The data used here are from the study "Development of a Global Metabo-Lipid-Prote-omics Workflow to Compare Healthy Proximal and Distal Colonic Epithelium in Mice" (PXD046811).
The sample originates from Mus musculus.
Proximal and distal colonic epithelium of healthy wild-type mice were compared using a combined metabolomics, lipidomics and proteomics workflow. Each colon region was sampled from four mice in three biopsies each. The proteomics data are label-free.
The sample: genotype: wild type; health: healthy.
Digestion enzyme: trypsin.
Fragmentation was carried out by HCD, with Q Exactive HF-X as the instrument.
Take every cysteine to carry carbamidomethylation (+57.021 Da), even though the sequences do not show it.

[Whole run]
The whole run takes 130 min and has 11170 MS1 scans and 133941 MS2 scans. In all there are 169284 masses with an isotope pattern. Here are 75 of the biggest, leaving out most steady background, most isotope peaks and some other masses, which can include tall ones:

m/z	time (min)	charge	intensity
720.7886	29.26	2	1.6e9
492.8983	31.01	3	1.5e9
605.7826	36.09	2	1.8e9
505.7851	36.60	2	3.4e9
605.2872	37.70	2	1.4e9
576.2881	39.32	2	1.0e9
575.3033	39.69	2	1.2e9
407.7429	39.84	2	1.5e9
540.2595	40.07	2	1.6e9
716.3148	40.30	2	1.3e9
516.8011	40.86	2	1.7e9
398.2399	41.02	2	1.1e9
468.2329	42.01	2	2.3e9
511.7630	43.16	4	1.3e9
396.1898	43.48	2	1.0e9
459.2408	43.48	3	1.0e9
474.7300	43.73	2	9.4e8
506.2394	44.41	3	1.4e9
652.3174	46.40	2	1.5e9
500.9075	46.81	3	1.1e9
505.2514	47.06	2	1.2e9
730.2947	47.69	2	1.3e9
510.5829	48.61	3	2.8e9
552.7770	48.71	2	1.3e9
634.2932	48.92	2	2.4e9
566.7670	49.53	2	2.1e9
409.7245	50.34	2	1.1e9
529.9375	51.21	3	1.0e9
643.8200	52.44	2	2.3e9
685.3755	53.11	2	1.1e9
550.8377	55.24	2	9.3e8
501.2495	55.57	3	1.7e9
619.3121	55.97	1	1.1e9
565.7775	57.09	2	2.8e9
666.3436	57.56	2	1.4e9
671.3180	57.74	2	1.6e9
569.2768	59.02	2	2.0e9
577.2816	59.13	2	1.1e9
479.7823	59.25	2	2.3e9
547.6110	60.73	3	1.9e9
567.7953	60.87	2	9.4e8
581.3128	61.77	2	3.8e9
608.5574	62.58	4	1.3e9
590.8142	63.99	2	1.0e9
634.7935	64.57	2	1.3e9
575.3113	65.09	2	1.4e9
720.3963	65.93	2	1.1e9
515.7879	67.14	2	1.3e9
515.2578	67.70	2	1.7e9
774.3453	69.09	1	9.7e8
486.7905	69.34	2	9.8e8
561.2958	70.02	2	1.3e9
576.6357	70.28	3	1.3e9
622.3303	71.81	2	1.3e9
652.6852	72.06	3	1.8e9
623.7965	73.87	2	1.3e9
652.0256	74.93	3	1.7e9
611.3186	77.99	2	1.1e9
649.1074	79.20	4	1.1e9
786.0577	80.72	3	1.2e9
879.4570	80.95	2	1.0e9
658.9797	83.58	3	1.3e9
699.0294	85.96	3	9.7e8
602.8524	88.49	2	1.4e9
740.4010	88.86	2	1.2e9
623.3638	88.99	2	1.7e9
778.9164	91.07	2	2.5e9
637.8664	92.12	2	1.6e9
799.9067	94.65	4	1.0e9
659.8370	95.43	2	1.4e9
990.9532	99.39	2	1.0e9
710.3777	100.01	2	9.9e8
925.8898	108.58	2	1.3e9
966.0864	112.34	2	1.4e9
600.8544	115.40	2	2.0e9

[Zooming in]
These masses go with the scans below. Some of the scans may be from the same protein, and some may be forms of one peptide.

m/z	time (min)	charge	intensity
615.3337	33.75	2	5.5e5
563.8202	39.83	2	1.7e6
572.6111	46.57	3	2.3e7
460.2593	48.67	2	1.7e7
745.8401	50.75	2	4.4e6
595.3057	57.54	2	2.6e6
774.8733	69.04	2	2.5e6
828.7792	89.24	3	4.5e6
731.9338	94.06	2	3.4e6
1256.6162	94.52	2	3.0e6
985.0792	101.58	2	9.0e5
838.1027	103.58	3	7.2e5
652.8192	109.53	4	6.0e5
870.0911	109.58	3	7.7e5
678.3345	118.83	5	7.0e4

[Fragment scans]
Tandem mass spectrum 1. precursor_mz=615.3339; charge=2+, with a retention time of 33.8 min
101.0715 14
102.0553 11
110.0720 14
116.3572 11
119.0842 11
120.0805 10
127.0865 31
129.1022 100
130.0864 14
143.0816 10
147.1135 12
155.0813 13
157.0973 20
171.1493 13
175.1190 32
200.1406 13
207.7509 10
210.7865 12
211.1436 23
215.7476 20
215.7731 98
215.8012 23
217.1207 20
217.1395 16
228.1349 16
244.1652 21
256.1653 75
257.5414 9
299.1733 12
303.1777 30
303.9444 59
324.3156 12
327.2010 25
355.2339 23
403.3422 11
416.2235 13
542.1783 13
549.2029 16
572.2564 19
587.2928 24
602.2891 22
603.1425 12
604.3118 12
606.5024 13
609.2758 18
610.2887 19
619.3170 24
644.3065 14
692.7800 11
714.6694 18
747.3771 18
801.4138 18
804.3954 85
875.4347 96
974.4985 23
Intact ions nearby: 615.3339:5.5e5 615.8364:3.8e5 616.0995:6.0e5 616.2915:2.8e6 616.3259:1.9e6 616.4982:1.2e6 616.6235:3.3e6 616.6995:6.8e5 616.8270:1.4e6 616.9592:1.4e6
Top hit: GVVVAGQSQTGAR 0.99
Protein: Ataxin-1-like (Atxn1l, P0C7T6)
Peak labels:
* 101.07 = imm(Q)
* 129.10 = a2
* 157.10 = b2
* 175.12 = y1
* 228.13 = internal VAG
* 256.17 = b3
* 303.18 = y3
* 327.20 = internal VVAG
* 355.23 = b4
* 602.29 = y6-17
* 619.32 = y6
* 747.38 = y7
* 804.40 = y8
* 875.43 = y9
* 974.50 = y10

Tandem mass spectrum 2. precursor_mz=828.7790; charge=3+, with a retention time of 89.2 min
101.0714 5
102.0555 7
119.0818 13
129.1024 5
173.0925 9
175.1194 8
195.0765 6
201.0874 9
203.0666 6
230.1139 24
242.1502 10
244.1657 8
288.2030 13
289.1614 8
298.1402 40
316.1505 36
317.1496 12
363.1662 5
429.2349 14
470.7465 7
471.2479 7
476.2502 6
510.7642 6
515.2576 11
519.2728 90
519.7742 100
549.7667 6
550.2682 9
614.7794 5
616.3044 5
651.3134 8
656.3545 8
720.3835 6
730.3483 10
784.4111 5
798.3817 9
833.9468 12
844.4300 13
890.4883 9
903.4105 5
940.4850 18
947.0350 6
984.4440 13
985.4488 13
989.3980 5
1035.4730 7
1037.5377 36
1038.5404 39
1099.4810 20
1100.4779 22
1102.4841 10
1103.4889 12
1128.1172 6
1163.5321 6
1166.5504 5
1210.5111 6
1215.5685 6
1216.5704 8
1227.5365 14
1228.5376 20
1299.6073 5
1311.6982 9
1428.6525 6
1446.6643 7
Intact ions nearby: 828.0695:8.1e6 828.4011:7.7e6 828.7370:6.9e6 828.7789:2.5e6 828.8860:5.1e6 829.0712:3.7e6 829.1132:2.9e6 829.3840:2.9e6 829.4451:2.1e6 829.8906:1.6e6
Top hit: TQSFQLIVQGAPELKPNEIM[Oxidation]PK 0.90
Protein: Basal cell adhesion molecule (Bcam, Q9R069)
Peak labels:
* 101.07 = imm(Q)
* 102.06 = imm(E)
* 129.10 = y1-18
* 230.11 = b2
* 244.17 = y2
* 317.15 = b3
* 616.30 = y5-17
* 656.35 = y11^2
* 720.38 = y13^2
* 730.35 = y6-17
* 784.41 = y14^2
* 833.95 = y15^2
* 844.43 = y7
* 890.49 = y16^2
* 947.04 = y17^2
* 1128.12 = y20^2
* 1311.70 = y11
Probable second peptide in the scan: DSLLQDGEFTM[Oxidation]DLR (2+, m/z 828.38): y1 175.12, b2 203.07, y2 288.20, b3 316.15, b4 429.23, y4 550.27, y5 651.31, y6 798.38, y8 984.44, y9 1099.48, y10 1227.54

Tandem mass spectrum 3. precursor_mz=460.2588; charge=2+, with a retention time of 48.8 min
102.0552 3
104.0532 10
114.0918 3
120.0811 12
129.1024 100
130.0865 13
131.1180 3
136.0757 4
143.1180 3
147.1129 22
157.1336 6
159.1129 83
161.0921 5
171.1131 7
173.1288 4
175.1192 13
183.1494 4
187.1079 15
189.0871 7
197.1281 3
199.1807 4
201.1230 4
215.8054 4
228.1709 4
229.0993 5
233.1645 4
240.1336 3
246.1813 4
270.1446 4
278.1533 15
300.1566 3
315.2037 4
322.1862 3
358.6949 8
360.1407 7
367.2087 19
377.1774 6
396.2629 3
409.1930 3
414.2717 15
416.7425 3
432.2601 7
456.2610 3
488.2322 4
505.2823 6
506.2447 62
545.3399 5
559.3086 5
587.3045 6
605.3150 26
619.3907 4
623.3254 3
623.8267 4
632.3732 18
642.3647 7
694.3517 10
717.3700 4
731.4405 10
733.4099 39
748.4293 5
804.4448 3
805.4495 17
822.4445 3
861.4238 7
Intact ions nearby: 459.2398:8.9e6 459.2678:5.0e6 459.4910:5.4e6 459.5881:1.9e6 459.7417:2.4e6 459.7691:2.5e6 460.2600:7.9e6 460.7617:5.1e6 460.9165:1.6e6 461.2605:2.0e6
Top hit: SVKVPMMK 0.99
Protein: Serine (or cysteine) peptidase inhibitor, clade A, member 3K (Serpina3k, A0A0R4J0I1) (or a close relative)
Peak labels:
* 104.05 = imm(M)
* 129.10 = y1-18
* 130.09 = y1-17
* 147.11 = y1
* 159.11 = a2
* 187.11 = b2
* 197.13 = internal VP
* 228.17 = internal VK
* 229.10 = internal PM
* 278.15 = y2
* 315.20 = b3
* 358.69 = y6-17^2
* 360.14 = internal PMM
* 367.21 = y6^2
* 396.26 = b4-18
* 409.19 = y3
* 414.27 = b4
* 416.74 = y7^2
* 456.26 = internal KVPM
* 488.23 = y4-18
* 506.24 = y4
* 605.32 = y5
* 642.36 = b6
* 733.41 = y6

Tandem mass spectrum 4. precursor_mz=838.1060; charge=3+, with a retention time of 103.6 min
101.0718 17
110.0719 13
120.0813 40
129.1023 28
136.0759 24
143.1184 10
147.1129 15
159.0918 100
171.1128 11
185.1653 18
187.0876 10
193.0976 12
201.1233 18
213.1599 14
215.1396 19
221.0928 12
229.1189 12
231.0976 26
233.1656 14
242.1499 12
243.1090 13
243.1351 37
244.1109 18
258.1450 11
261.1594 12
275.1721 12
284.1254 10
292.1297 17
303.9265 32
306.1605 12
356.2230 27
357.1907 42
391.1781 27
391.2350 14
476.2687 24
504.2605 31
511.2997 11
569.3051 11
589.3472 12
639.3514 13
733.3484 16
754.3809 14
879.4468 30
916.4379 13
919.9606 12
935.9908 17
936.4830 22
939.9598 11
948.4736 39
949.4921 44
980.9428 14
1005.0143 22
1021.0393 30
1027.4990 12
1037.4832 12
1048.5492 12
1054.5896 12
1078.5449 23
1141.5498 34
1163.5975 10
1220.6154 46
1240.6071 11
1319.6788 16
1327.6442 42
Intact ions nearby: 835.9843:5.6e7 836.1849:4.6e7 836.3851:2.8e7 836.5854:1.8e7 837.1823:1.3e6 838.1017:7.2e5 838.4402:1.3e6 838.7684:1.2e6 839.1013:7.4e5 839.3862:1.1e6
Top hit: IGWFLGGQLNVSVNCLDQHVQK 0.90
Protein: Acetyl-coenzyme A synthetase 2-like, mitochondrial (Acss1, Q99NB1)
Peak labels:
* 101.07 = imm(Q)
* 110.07 = imm(H)
* 120.08 = imm(F)
* 129.10 = y1-18
* 143.12 = a2
* 147.11 = y1
* 159.09 = imm(W)
* 171.11 = b2
* 243.11 = internal GGQ
* 258.15 = y2-17
* 275.17 = y2
* 357.19 = b3
* 391.18 = internal GWF
* 476.27 = a4
* 504.26 = b4
* 511.30 = y4
* 639.35 = y5
* 754.38 = y6
* 919.96 = y16^2
* 939.96 = y17-17^2
* 948.47 = y17^2
* 1005.01 = y18^2
* 1027.50 = y8
* 1078.54 = y19^2
* 1141.55 = y9
* 1240.61 = y10
* 1327.64 = y11
Probable second peptide in the scan: EILVGDVGATITDPFK (2+, m/z 837.95): b2 243.14, y3 391.24, y11 1163.60, y12 1220.62, y13 1319.68

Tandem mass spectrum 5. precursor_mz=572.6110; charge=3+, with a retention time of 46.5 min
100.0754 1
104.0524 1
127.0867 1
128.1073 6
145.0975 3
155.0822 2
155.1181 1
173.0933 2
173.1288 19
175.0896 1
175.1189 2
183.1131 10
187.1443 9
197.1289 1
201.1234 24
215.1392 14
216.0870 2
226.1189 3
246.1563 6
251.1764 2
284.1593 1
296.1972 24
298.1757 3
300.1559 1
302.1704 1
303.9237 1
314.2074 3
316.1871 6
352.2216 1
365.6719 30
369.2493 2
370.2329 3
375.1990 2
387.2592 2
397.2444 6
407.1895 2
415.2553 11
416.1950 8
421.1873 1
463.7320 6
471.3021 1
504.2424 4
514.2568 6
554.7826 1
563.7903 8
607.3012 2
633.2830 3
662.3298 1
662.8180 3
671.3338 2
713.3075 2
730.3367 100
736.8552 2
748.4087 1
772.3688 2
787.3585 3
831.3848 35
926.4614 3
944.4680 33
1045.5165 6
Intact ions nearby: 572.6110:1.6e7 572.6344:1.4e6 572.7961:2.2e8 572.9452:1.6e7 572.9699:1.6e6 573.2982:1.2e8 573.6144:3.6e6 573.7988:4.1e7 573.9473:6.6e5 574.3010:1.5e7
Top hit: ATAMQSSGSFNYARPK 0.90
Protein: Palladin (Palld, Q9ET54)
Peak labels:
* 104.05 = imm(M)
* 145.10 = a2
* 155.08 = b2-18
* 173.09 = b2
* 226.12 = b3-18
* 471.30 = y4
* 554.78 = y10-18^2
* 563.79 = y10^2
* 607.30 = y11^2
* 662.33 = y12-18^2
* 662.82 = y12-17^2
* 671.33 = y12^2
* 736.86 = y13^2
* 748.41 = y6
* 772.37 = y14^2
Probable second peptide in the scan: VTLTPEEEAR (2+, m/z 572.80): y1 175.12, b2 201.12, y2 246.16, b3 314.21, y3 375.20, b4 415.26, y4 504.24, y5 633.28, y6 730.34, y7 831.38, y8 944.47, y9 1045.52

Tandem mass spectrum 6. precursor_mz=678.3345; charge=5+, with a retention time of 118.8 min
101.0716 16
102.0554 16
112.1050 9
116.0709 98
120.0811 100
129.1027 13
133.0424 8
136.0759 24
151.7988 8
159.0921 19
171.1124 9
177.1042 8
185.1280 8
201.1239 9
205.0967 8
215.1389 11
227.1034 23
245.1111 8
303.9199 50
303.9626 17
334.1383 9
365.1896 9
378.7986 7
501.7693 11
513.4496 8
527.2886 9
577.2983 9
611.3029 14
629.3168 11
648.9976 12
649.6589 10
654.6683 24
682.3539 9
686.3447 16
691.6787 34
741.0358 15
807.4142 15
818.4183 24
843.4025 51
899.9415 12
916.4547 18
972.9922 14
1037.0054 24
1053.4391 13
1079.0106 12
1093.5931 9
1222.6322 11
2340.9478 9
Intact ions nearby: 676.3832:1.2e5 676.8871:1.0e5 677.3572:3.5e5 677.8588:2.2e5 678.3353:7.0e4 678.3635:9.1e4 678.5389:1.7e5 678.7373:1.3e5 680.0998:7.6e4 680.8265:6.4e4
Top hit: IGHGDKNHADADRSPIFLQFIDCVWQMSK picked at isotope +2 0.60; or RLEAGYQIAVETEQIGQEMLENLSHDREK picked at isotope +1 0.20
Protein: Myotubularin (Mtm1, Q9Z2C5), if the peptide is right
Peak labels (best match):
* 101.07 = imm(Q)
* 120.08 = imm(F)
* 129.10 = y1-18
* 133.04 = imm(C(cam))
* 159.09 = imm(W)
* 171.11 = b2
* 365.19 = b4
* 611.30 = b17^3
* 649.00 = b18^3
* 691.68 = b19^3
* 916.45 = b17^2
* 972.99 = b18^2
* 1037.01 = b19^2
* 1053.44 = y8

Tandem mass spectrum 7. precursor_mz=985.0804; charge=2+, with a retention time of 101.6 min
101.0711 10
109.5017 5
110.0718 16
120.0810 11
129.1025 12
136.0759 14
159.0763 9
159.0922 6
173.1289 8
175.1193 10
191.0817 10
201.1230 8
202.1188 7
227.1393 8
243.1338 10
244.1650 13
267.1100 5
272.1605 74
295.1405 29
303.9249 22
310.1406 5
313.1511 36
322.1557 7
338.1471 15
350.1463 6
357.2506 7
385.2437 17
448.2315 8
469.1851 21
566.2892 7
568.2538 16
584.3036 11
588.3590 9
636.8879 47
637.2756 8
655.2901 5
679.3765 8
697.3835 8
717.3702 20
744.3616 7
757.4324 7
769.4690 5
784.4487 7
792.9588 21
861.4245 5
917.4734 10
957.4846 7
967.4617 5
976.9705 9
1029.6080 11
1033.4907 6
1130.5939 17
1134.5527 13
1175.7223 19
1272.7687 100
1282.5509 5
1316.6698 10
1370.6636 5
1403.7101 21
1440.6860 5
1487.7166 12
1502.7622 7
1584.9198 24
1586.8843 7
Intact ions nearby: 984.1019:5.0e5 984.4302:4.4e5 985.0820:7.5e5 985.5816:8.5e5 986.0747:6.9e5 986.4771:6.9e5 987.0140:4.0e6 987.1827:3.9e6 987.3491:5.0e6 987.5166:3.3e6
Top hit: SALLPSQPPPVAVNALGLPK 0.90
Protein: Palladin (Palld, Q9ET54)
Peak labels:
* 101.07 = imm(Q)
* 129.10 = y1-18
* 159.08 = b2
* 227.14 = y2-17
* 244.17 = y2
* 272.16 = b3
* 295.14 = internal PSQ-18
* 313.15 = internal PSQ
* 357.25 = y3
* 385.24 = b4
* 588.36 = y12^2
* 636.89 = y13^2
* 679.38 = b7-18
* 697.38 = b7
* 784.45 = y16-17^2
* 792.96 = y16^2
* 1175.72 = y12
* 1272.77 = y13
* 1584.92 = y16

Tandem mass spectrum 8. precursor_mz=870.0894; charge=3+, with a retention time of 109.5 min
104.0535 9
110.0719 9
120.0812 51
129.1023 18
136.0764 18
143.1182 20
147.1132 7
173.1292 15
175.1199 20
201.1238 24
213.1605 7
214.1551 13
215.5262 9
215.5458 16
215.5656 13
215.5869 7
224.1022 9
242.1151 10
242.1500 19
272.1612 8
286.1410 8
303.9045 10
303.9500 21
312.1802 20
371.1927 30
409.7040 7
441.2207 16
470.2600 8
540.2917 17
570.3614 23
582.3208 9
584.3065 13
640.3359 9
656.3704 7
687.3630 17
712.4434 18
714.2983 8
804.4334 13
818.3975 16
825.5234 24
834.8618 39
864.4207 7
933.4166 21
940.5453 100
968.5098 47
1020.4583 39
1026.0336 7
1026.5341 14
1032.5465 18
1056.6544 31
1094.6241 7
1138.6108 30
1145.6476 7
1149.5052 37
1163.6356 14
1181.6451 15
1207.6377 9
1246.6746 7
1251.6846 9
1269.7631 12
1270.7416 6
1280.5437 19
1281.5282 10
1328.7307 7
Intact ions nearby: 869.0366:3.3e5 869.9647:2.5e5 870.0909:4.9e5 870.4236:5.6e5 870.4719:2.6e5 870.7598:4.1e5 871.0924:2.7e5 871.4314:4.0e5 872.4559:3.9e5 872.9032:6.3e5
Top hit: ERISLLLDPGSFMESDMFVEHR 0.99
Protein: Propionyl-CoA carboxylase beta chain, mitochondrial (Pccb, Q99MN9)
Peak labels:
* 104.05 = imm(M)
* 110.07 = imm(H)
* 120.08 = imm(F)
* 173.13 = internal IS-28
* 175.12 = y1
* 201.12 = internal IS
* 224.10 = internal PGS-18
* 242.12 = internal PGS
* 312.18 = y2
* 409.70 = y6^2
* 441.22 = y3
* 540.29 = y4
* 582.32 = b5-17
* 687.36 = y5
* 712.44 = b6
* 714.30 = y11^2
* 818.40 = y6
* 825.52 = b7
* 834.86 = y14^2
* 864.42 = p-17^3
* 933.42 = y7
* 940.55 = b8
* 1020.46 = y8
* 1094.62 = b10
* 1149.51 = y9
* 1163.64 = b11-18
* 1181.65 = b11
* 1280.54 = y10
* 1328.73 = b12

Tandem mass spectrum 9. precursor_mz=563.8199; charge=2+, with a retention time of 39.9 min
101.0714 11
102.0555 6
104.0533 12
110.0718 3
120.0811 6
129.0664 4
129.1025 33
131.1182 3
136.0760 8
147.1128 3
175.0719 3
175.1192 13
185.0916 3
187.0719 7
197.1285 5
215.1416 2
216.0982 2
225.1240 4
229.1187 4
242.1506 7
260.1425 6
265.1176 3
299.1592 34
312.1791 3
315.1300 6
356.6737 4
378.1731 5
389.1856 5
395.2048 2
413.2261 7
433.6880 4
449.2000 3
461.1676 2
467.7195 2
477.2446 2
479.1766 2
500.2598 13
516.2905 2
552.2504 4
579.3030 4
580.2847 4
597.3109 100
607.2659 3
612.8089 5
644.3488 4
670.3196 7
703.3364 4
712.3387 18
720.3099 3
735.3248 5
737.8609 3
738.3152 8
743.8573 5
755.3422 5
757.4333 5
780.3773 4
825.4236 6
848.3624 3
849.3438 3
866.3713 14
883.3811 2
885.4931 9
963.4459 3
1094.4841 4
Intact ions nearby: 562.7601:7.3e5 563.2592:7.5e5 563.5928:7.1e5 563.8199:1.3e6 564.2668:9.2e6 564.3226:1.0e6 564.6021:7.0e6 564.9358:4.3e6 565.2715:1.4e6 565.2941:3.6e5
Top hit: LQQLQNQVR 0.90
Protein: Palladin (Palld, Q9ET54)
Peak labels:
* 101.07 = imm(Q)
* 175.12 = y1
* 225.12 = b2-17
* 242.15 = b2
* 516.29 = y4
* 644.35 = y5
* 757.43 = y6
* 885.49 = y7

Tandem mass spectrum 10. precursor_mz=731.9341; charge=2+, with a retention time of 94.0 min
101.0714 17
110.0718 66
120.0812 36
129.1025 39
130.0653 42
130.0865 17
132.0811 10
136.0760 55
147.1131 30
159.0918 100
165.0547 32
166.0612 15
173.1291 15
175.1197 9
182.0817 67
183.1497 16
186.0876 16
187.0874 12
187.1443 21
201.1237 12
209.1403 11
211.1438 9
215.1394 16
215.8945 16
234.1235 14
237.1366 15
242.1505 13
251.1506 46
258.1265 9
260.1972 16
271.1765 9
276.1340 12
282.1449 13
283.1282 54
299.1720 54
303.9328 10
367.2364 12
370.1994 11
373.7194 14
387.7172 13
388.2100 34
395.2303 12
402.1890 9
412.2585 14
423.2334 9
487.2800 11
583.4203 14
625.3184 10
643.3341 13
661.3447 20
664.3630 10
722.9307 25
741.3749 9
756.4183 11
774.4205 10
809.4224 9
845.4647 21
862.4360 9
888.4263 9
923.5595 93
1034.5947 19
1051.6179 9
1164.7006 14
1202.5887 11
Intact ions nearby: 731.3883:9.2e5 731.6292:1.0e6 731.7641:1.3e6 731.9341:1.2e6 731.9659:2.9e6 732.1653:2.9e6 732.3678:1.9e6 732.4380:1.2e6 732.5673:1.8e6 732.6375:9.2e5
Top hit: QGLLQPENPLLLK 0.99
Protein: Cytochrome P450 3A13 (Cyp3a13, Q64464)
Peak labels:
* 101.07 = a1
* 129.10 = y1-18
* 130.09 = y1-17
* 147.11 = y1
* 186.09 = b2
* 260.20 = y2
* 271.18 = a3
* 282.14 = b3-17
* 299.17 = b3
* 395.23 = b4-17
* 412.26 = b4
* 583.42 = y5
* 664.36 = internal PENPLL
* 722.93 = p-18^2
* 862.44 = b8-18
* 923.56 = y8
* 1034.59 = y9-17
* 1051.62 = y9
* 1164.70 = y10

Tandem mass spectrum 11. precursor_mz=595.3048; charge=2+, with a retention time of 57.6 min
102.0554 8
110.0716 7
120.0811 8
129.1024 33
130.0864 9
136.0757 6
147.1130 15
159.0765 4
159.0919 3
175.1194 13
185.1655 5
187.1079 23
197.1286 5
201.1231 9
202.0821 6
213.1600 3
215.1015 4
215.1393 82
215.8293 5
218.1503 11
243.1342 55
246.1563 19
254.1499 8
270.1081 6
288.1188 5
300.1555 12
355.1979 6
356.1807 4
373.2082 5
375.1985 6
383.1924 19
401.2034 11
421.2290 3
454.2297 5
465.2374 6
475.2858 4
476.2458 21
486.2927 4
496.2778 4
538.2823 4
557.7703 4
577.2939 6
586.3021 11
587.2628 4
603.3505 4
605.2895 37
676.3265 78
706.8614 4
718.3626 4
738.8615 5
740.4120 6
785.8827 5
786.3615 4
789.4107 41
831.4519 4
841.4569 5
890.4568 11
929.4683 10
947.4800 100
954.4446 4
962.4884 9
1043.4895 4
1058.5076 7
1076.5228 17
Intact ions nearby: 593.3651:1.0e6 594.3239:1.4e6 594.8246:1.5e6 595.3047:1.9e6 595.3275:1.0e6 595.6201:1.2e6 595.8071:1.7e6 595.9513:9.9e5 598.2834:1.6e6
Top hit: LEESQLANSAK 0.98
Protein: a variant or close relative of Myotubularin (Mtm1, Q9Z2C5)
Peak labels:
* 102.06 = imm(E)
* 129.10 = y1-18
* 130.09 = y1-17
* 147.11 = y1
* 159.08 = internal SA
* 201.12 = y2-17
* 202.08 = internal NS
* 215.14 = a2
* 218.15 = y2
* 243.13 = b2
* 465.24 = y9-18^2
* 586.30 = p-18^2
* 587.26 = b5
* 603.35 = y6
* 929.47 = y9-18
* 947.48 = y9
* 954.44 = b9-18
* 1058.51 = y10-18
* 1076.52 = y10

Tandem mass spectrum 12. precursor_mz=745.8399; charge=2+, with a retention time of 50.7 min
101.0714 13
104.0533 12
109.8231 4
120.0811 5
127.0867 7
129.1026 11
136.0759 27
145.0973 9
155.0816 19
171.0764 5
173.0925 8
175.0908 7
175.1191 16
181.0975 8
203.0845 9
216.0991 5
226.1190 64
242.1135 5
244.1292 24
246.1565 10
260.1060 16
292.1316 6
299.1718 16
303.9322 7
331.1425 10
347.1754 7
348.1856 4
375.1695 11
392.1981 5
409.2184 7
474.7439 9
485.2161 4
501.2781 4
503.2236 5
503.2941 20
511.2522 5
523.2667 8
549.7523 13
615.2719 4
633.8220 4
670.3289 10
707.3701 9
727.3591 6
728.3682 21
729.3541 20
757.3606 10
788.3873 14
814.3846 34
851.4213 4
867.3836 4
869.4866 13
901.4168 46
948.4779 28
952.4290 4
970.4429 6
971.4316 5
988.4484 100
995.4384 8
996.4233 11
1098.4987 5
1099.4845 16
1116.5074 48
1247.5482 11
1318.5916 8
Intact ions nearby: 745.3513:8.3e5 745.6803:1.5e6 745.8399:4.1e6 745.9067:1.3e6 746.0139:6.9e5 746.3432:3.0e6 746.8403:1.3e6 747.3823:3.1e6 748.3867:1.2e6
Against scan 5, this peptide measures about 225.15 Da lighter. The peaks in common include scan 5's b2. Shifted by that mass: scan 5's y4 to 246.16 (y2 here), y6 to 523.27 (y4 here).
Top hit: ATAMQSSGSFNYAR 0.99
Protein: Palladin (Palld, Q9ET54)
Peak labels:
* 101.07 = imm(Q)
* 104.05 = imm(M)
* 120.08 = imm(F)
* 136.08 = imm(Y)
* 145.10 = a2
* 155.08 = b2-18
* 173.09 = b2
* 175.09 = internal AM-28
* 175.12 = y1
* 203.08 = internal AM
* 216.10 = internal QS
* 226.12 = b3-18
* 244.13 = b3
* 246.16 = y2
* 260.11 = internal MQ
* 292.13 = internal GSF
* 331.14 = internal AMQ
* 347.18 = a4
* 375.17 = b4
* 409.22 = y3
* 485.22 = b5-18
* 503.22 = b5
* 523.27 = y4
* 549.75 = y10-18^2
* 615.27 = y11-18^2
* 670.33 = y5
* 757.36 = y6
* 814.38 = y7
* 901.42 = y8
* 970.44 = y9-18
* 988.45 = y9
* 1098.50 = y10-18
* 1099.48 = y10-17
* 1116.51 = y10
* 1247.55 = y11
* 1318.59 = y12

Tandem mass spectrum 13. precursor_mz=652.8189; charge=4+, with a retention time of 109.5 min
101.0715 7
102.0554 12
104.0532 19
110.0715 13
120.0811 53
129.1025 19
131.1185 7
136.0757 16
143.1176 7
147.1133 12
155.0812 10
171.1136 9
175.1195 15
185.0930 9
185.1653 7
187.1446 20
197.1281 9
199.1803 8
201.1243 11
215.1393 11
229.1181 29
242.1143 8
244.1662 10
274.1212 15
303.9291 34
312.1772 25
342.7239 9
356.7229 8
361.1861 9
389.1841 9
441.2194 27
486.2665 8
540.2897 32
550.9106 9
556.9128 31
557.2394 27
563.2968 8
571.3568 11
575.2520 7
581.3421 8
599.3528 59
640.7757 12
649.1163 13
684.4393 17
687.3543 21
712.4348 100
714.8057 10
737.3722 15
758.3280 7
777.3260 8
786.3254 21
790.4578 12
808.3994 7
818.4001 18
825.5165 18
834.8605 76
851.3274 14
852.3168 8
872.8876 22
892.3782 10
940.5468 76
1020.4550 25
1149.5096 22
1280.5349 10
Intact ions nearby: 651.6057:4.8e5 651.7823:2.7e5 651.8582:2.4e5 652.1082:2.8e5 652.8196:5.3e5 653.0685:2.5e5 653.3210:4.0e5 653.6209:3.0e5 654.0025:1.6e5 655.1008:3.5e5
Same neutral mass as scan 8, at another charge and at about the same time. Recurring here: that scan's y3, y4, y5, y6, y8, y9, y10 and y14^2.
Top hit: ERISLLLDPGSFMESDMFVEHR 0.99
Protein: Propionyl-CoA carboxylase beta chain, mitochondrial (Pccb, Q99MN9)
Peak labels:
* 102.06 = a1
* 104.05 = imm(M)
* 110.07 = imm(H)
* 120.08 = imm(F)
* 155.08 = internal PG
* 175.12 = y1
* 201.12 = internal IS
* 229.12 = internal LD
* 242.11 = internal PGS
* 312.18 = y2
* 356.72 = b6^2
* 389.18 = internal PGSF
* 441.22 = y3
* 486.27 = b4
* 540.29 = y4
* 556.91 = y14^3
* 571.36 = a5
* 575.25 = y9^2
* 581.34 = b5-18
* 599.35 = b5
* 640.78 = y10^2
* 684.44 = a6
* 687.35 = y5
* 712.43 = b6
* 777.33 = y13-18^2
* 786.33 = y13^2
* 818.40 = y6
* 825.52 = b7
* 834.86 = y14^2
* 892.38 = y15^2
* 940.55 = b8
* 1020.46 = y8
* 1149.51 = y9
* 1280.53 = y10

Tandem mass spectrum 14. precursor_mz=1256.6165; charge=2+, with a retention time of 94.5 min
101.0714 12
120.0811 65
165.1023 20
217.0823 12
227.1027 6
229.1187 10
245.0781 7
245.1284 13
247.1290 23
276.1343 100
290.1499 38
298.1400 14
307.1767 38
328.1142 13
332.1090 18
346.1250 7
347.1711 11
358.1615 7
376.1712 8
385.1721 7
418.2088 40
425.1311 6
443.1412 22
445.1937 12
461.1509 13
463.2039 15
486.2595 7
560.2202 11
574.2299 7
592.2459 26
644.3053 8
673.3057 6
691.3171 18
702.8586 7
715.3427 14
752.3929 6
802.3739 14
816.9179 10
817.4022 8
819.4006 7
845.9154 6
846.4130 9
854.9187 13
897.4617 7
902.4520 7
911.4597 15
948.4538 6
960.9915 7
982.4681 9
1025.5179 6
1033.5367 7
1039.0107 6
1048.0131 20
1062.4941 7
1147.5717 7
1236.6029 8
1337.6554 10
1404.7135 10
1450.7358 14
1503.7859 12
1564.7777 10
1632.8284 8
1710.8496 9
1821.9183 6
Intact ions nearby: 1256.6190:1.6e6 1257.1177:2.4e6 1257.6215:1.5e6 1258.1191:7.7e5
Top hit: AAFQPEASPSHLTLNSGLVESEDL 0.99
Protein: Palladin (Palld, Q9ET54)
Peak labels:
* 101.07 = imm(Q)
* 120.08 = imm(F)
* 217.08 = internal ES
* 227.10 = internal PE
* 229.12 = y2-18
* 245.08 = internal ED
* 247.13 = y2
* 276.13 = internal FQ
* 290.15 = b3
* 298.14 = internal PEA
* 328.11 = internal ESE-18
* 332.11 = internal SED
* 346.13 = internal ESE
* 347.17 = internal AFQ
* 358.16 = y3-18
* 376.17 = y3
* 385.17 = internal PEAS
* 418.21 = b4
* 445.19 = y4-18
* 461.15 = internal ESED
* 463.20 = y4
* 574.23 = y5-18
* 592.25 = y5
* 644.31 = b6
* 673.31 = y6-18
* 691.32 = y6
* 715.34 = b7
* 802.37 = b8
* 817.40 = b16-18^2
* 845.92 = b17-18^2
* 846.41 = b17-17^2
* 854.92 = b17^2
* 902.45 = b18-18^2
* 911.46 = b18^2
* 948.45 = y9
* 960.99 = b19^2
* 1025.52 = b20^2
* 1039.01 = y20-18^2
* 1048.01 = y20^2
* 1062.49 = y10
* 1236.60 = b12
* 1337.66 = b13
* 1450.74 = b14
* 1564.78 = b15
* 1710.85 = y16
* 1821.92 = b18

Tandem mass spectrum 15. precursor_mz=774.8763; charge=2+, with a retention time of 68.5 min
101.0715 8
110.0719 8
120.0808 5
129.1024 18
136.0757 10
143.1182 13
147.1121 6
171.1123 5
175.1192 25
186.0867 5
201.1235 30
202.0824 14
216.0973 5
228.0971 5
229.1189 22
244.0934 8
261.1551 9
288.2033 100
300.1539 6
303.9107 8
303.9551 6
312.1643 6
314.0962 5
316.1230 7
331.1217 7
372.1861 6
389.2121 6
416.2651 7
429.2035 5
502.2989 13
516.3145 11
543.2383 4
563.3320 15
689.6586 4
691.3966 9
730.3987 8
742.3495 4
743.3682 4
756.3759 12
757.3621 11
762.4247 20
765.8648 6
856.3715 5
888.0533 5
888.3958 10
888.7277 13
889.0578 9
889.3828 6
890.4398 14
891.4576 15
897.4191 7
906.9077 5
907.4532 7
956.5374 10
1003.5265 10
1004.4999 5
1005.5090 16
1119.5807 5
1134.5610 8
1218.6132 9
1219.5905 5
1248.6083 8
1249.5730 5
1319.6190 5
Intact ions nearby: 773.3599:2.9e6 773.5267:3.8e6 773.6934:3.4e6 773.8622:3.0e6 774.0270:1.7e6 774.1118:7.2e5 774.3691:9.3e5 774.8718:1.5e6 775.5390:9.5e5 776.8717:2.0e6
Top hit: SNESQLCEVLQNK 0.90
Protein: Protein mono-ADP-ribosyltransferase PARP9 (Parp9, Q8CAS9)
Peak labels:
* 101.07 = imm(Q)
* 129.10 = y1-18
* 147.11 = y1
* 202.08 = b2
* 261.16 = y2
* 314.10 = b3-17
* 331.12 = b3
* 372.19 = y3-17
* 389.21 = y3
* 502.30 = y4
* 730.40 = y6
* 765.86 = p-18^2
* 890.44 = y7
* 1003.53 = y8
* 1218.61 = y10
Probable second peptide in the scan: DIANENEAQFQIR (2+, m/z 774.38): y1 175.12, b2 229.12, y2 288.20, b3 300.15, b5 543.24, y4 563.33, y6 762.42, y8 1005.51

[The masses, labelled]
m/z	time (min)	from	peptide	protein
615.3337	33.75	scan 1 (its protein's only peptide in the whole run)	GVVVAGQSQTGAR	Atxn1l (rests on one peptide)
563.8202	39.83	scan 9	LQQLQNQVR	Palld
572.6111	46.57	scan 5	ATAMQSSGSFNYARPK	Palld
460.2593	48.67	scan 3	SVKVPMMK	Serpina3k (or a close relative)
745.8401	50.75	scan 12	ATAMQSSGSFNYAR	Palld
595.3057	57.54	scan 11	LEESQLANSAK	a variant or close relative of Mtm1
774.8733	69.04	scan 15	SNESQLCEVLQNK	Parp9
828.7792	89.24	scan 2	TQSFQLIVQGAPELKPNEIM[Oxidation]PK	Bcam
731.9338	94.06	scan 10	QGLLQPENPLLLK	Cyp3a13
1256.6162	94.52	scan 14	AAFQPEASPSHLTLNSGLVESEDL	Palld
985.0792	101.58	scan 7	SALLPSQPPPVAVNALGLPK	Palld
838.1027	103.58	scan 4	IGWFLGGQLNVSVNCLDQHVQK	Acss1
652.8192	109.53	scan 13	ERISLLLDPGSFMESDMFVEHR	Pccb
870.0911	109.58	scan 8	ERISLLLDPGSFMESDMFVEHR	Pccb
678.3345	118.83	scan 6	IGHGDKNHADADRSPIFLQFIDCVWQMSK picked at isotope +2 (uncertain)	Mtm1, if the peptide is right

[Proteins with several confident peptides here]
- Scans 5, 7, 9, 12 and 14: 5 peptides of Palladin (Palld, Q9ET54). These scans cover residues 667-675, 736-751, 863-882 and 1385-1408 of its 1408 residues.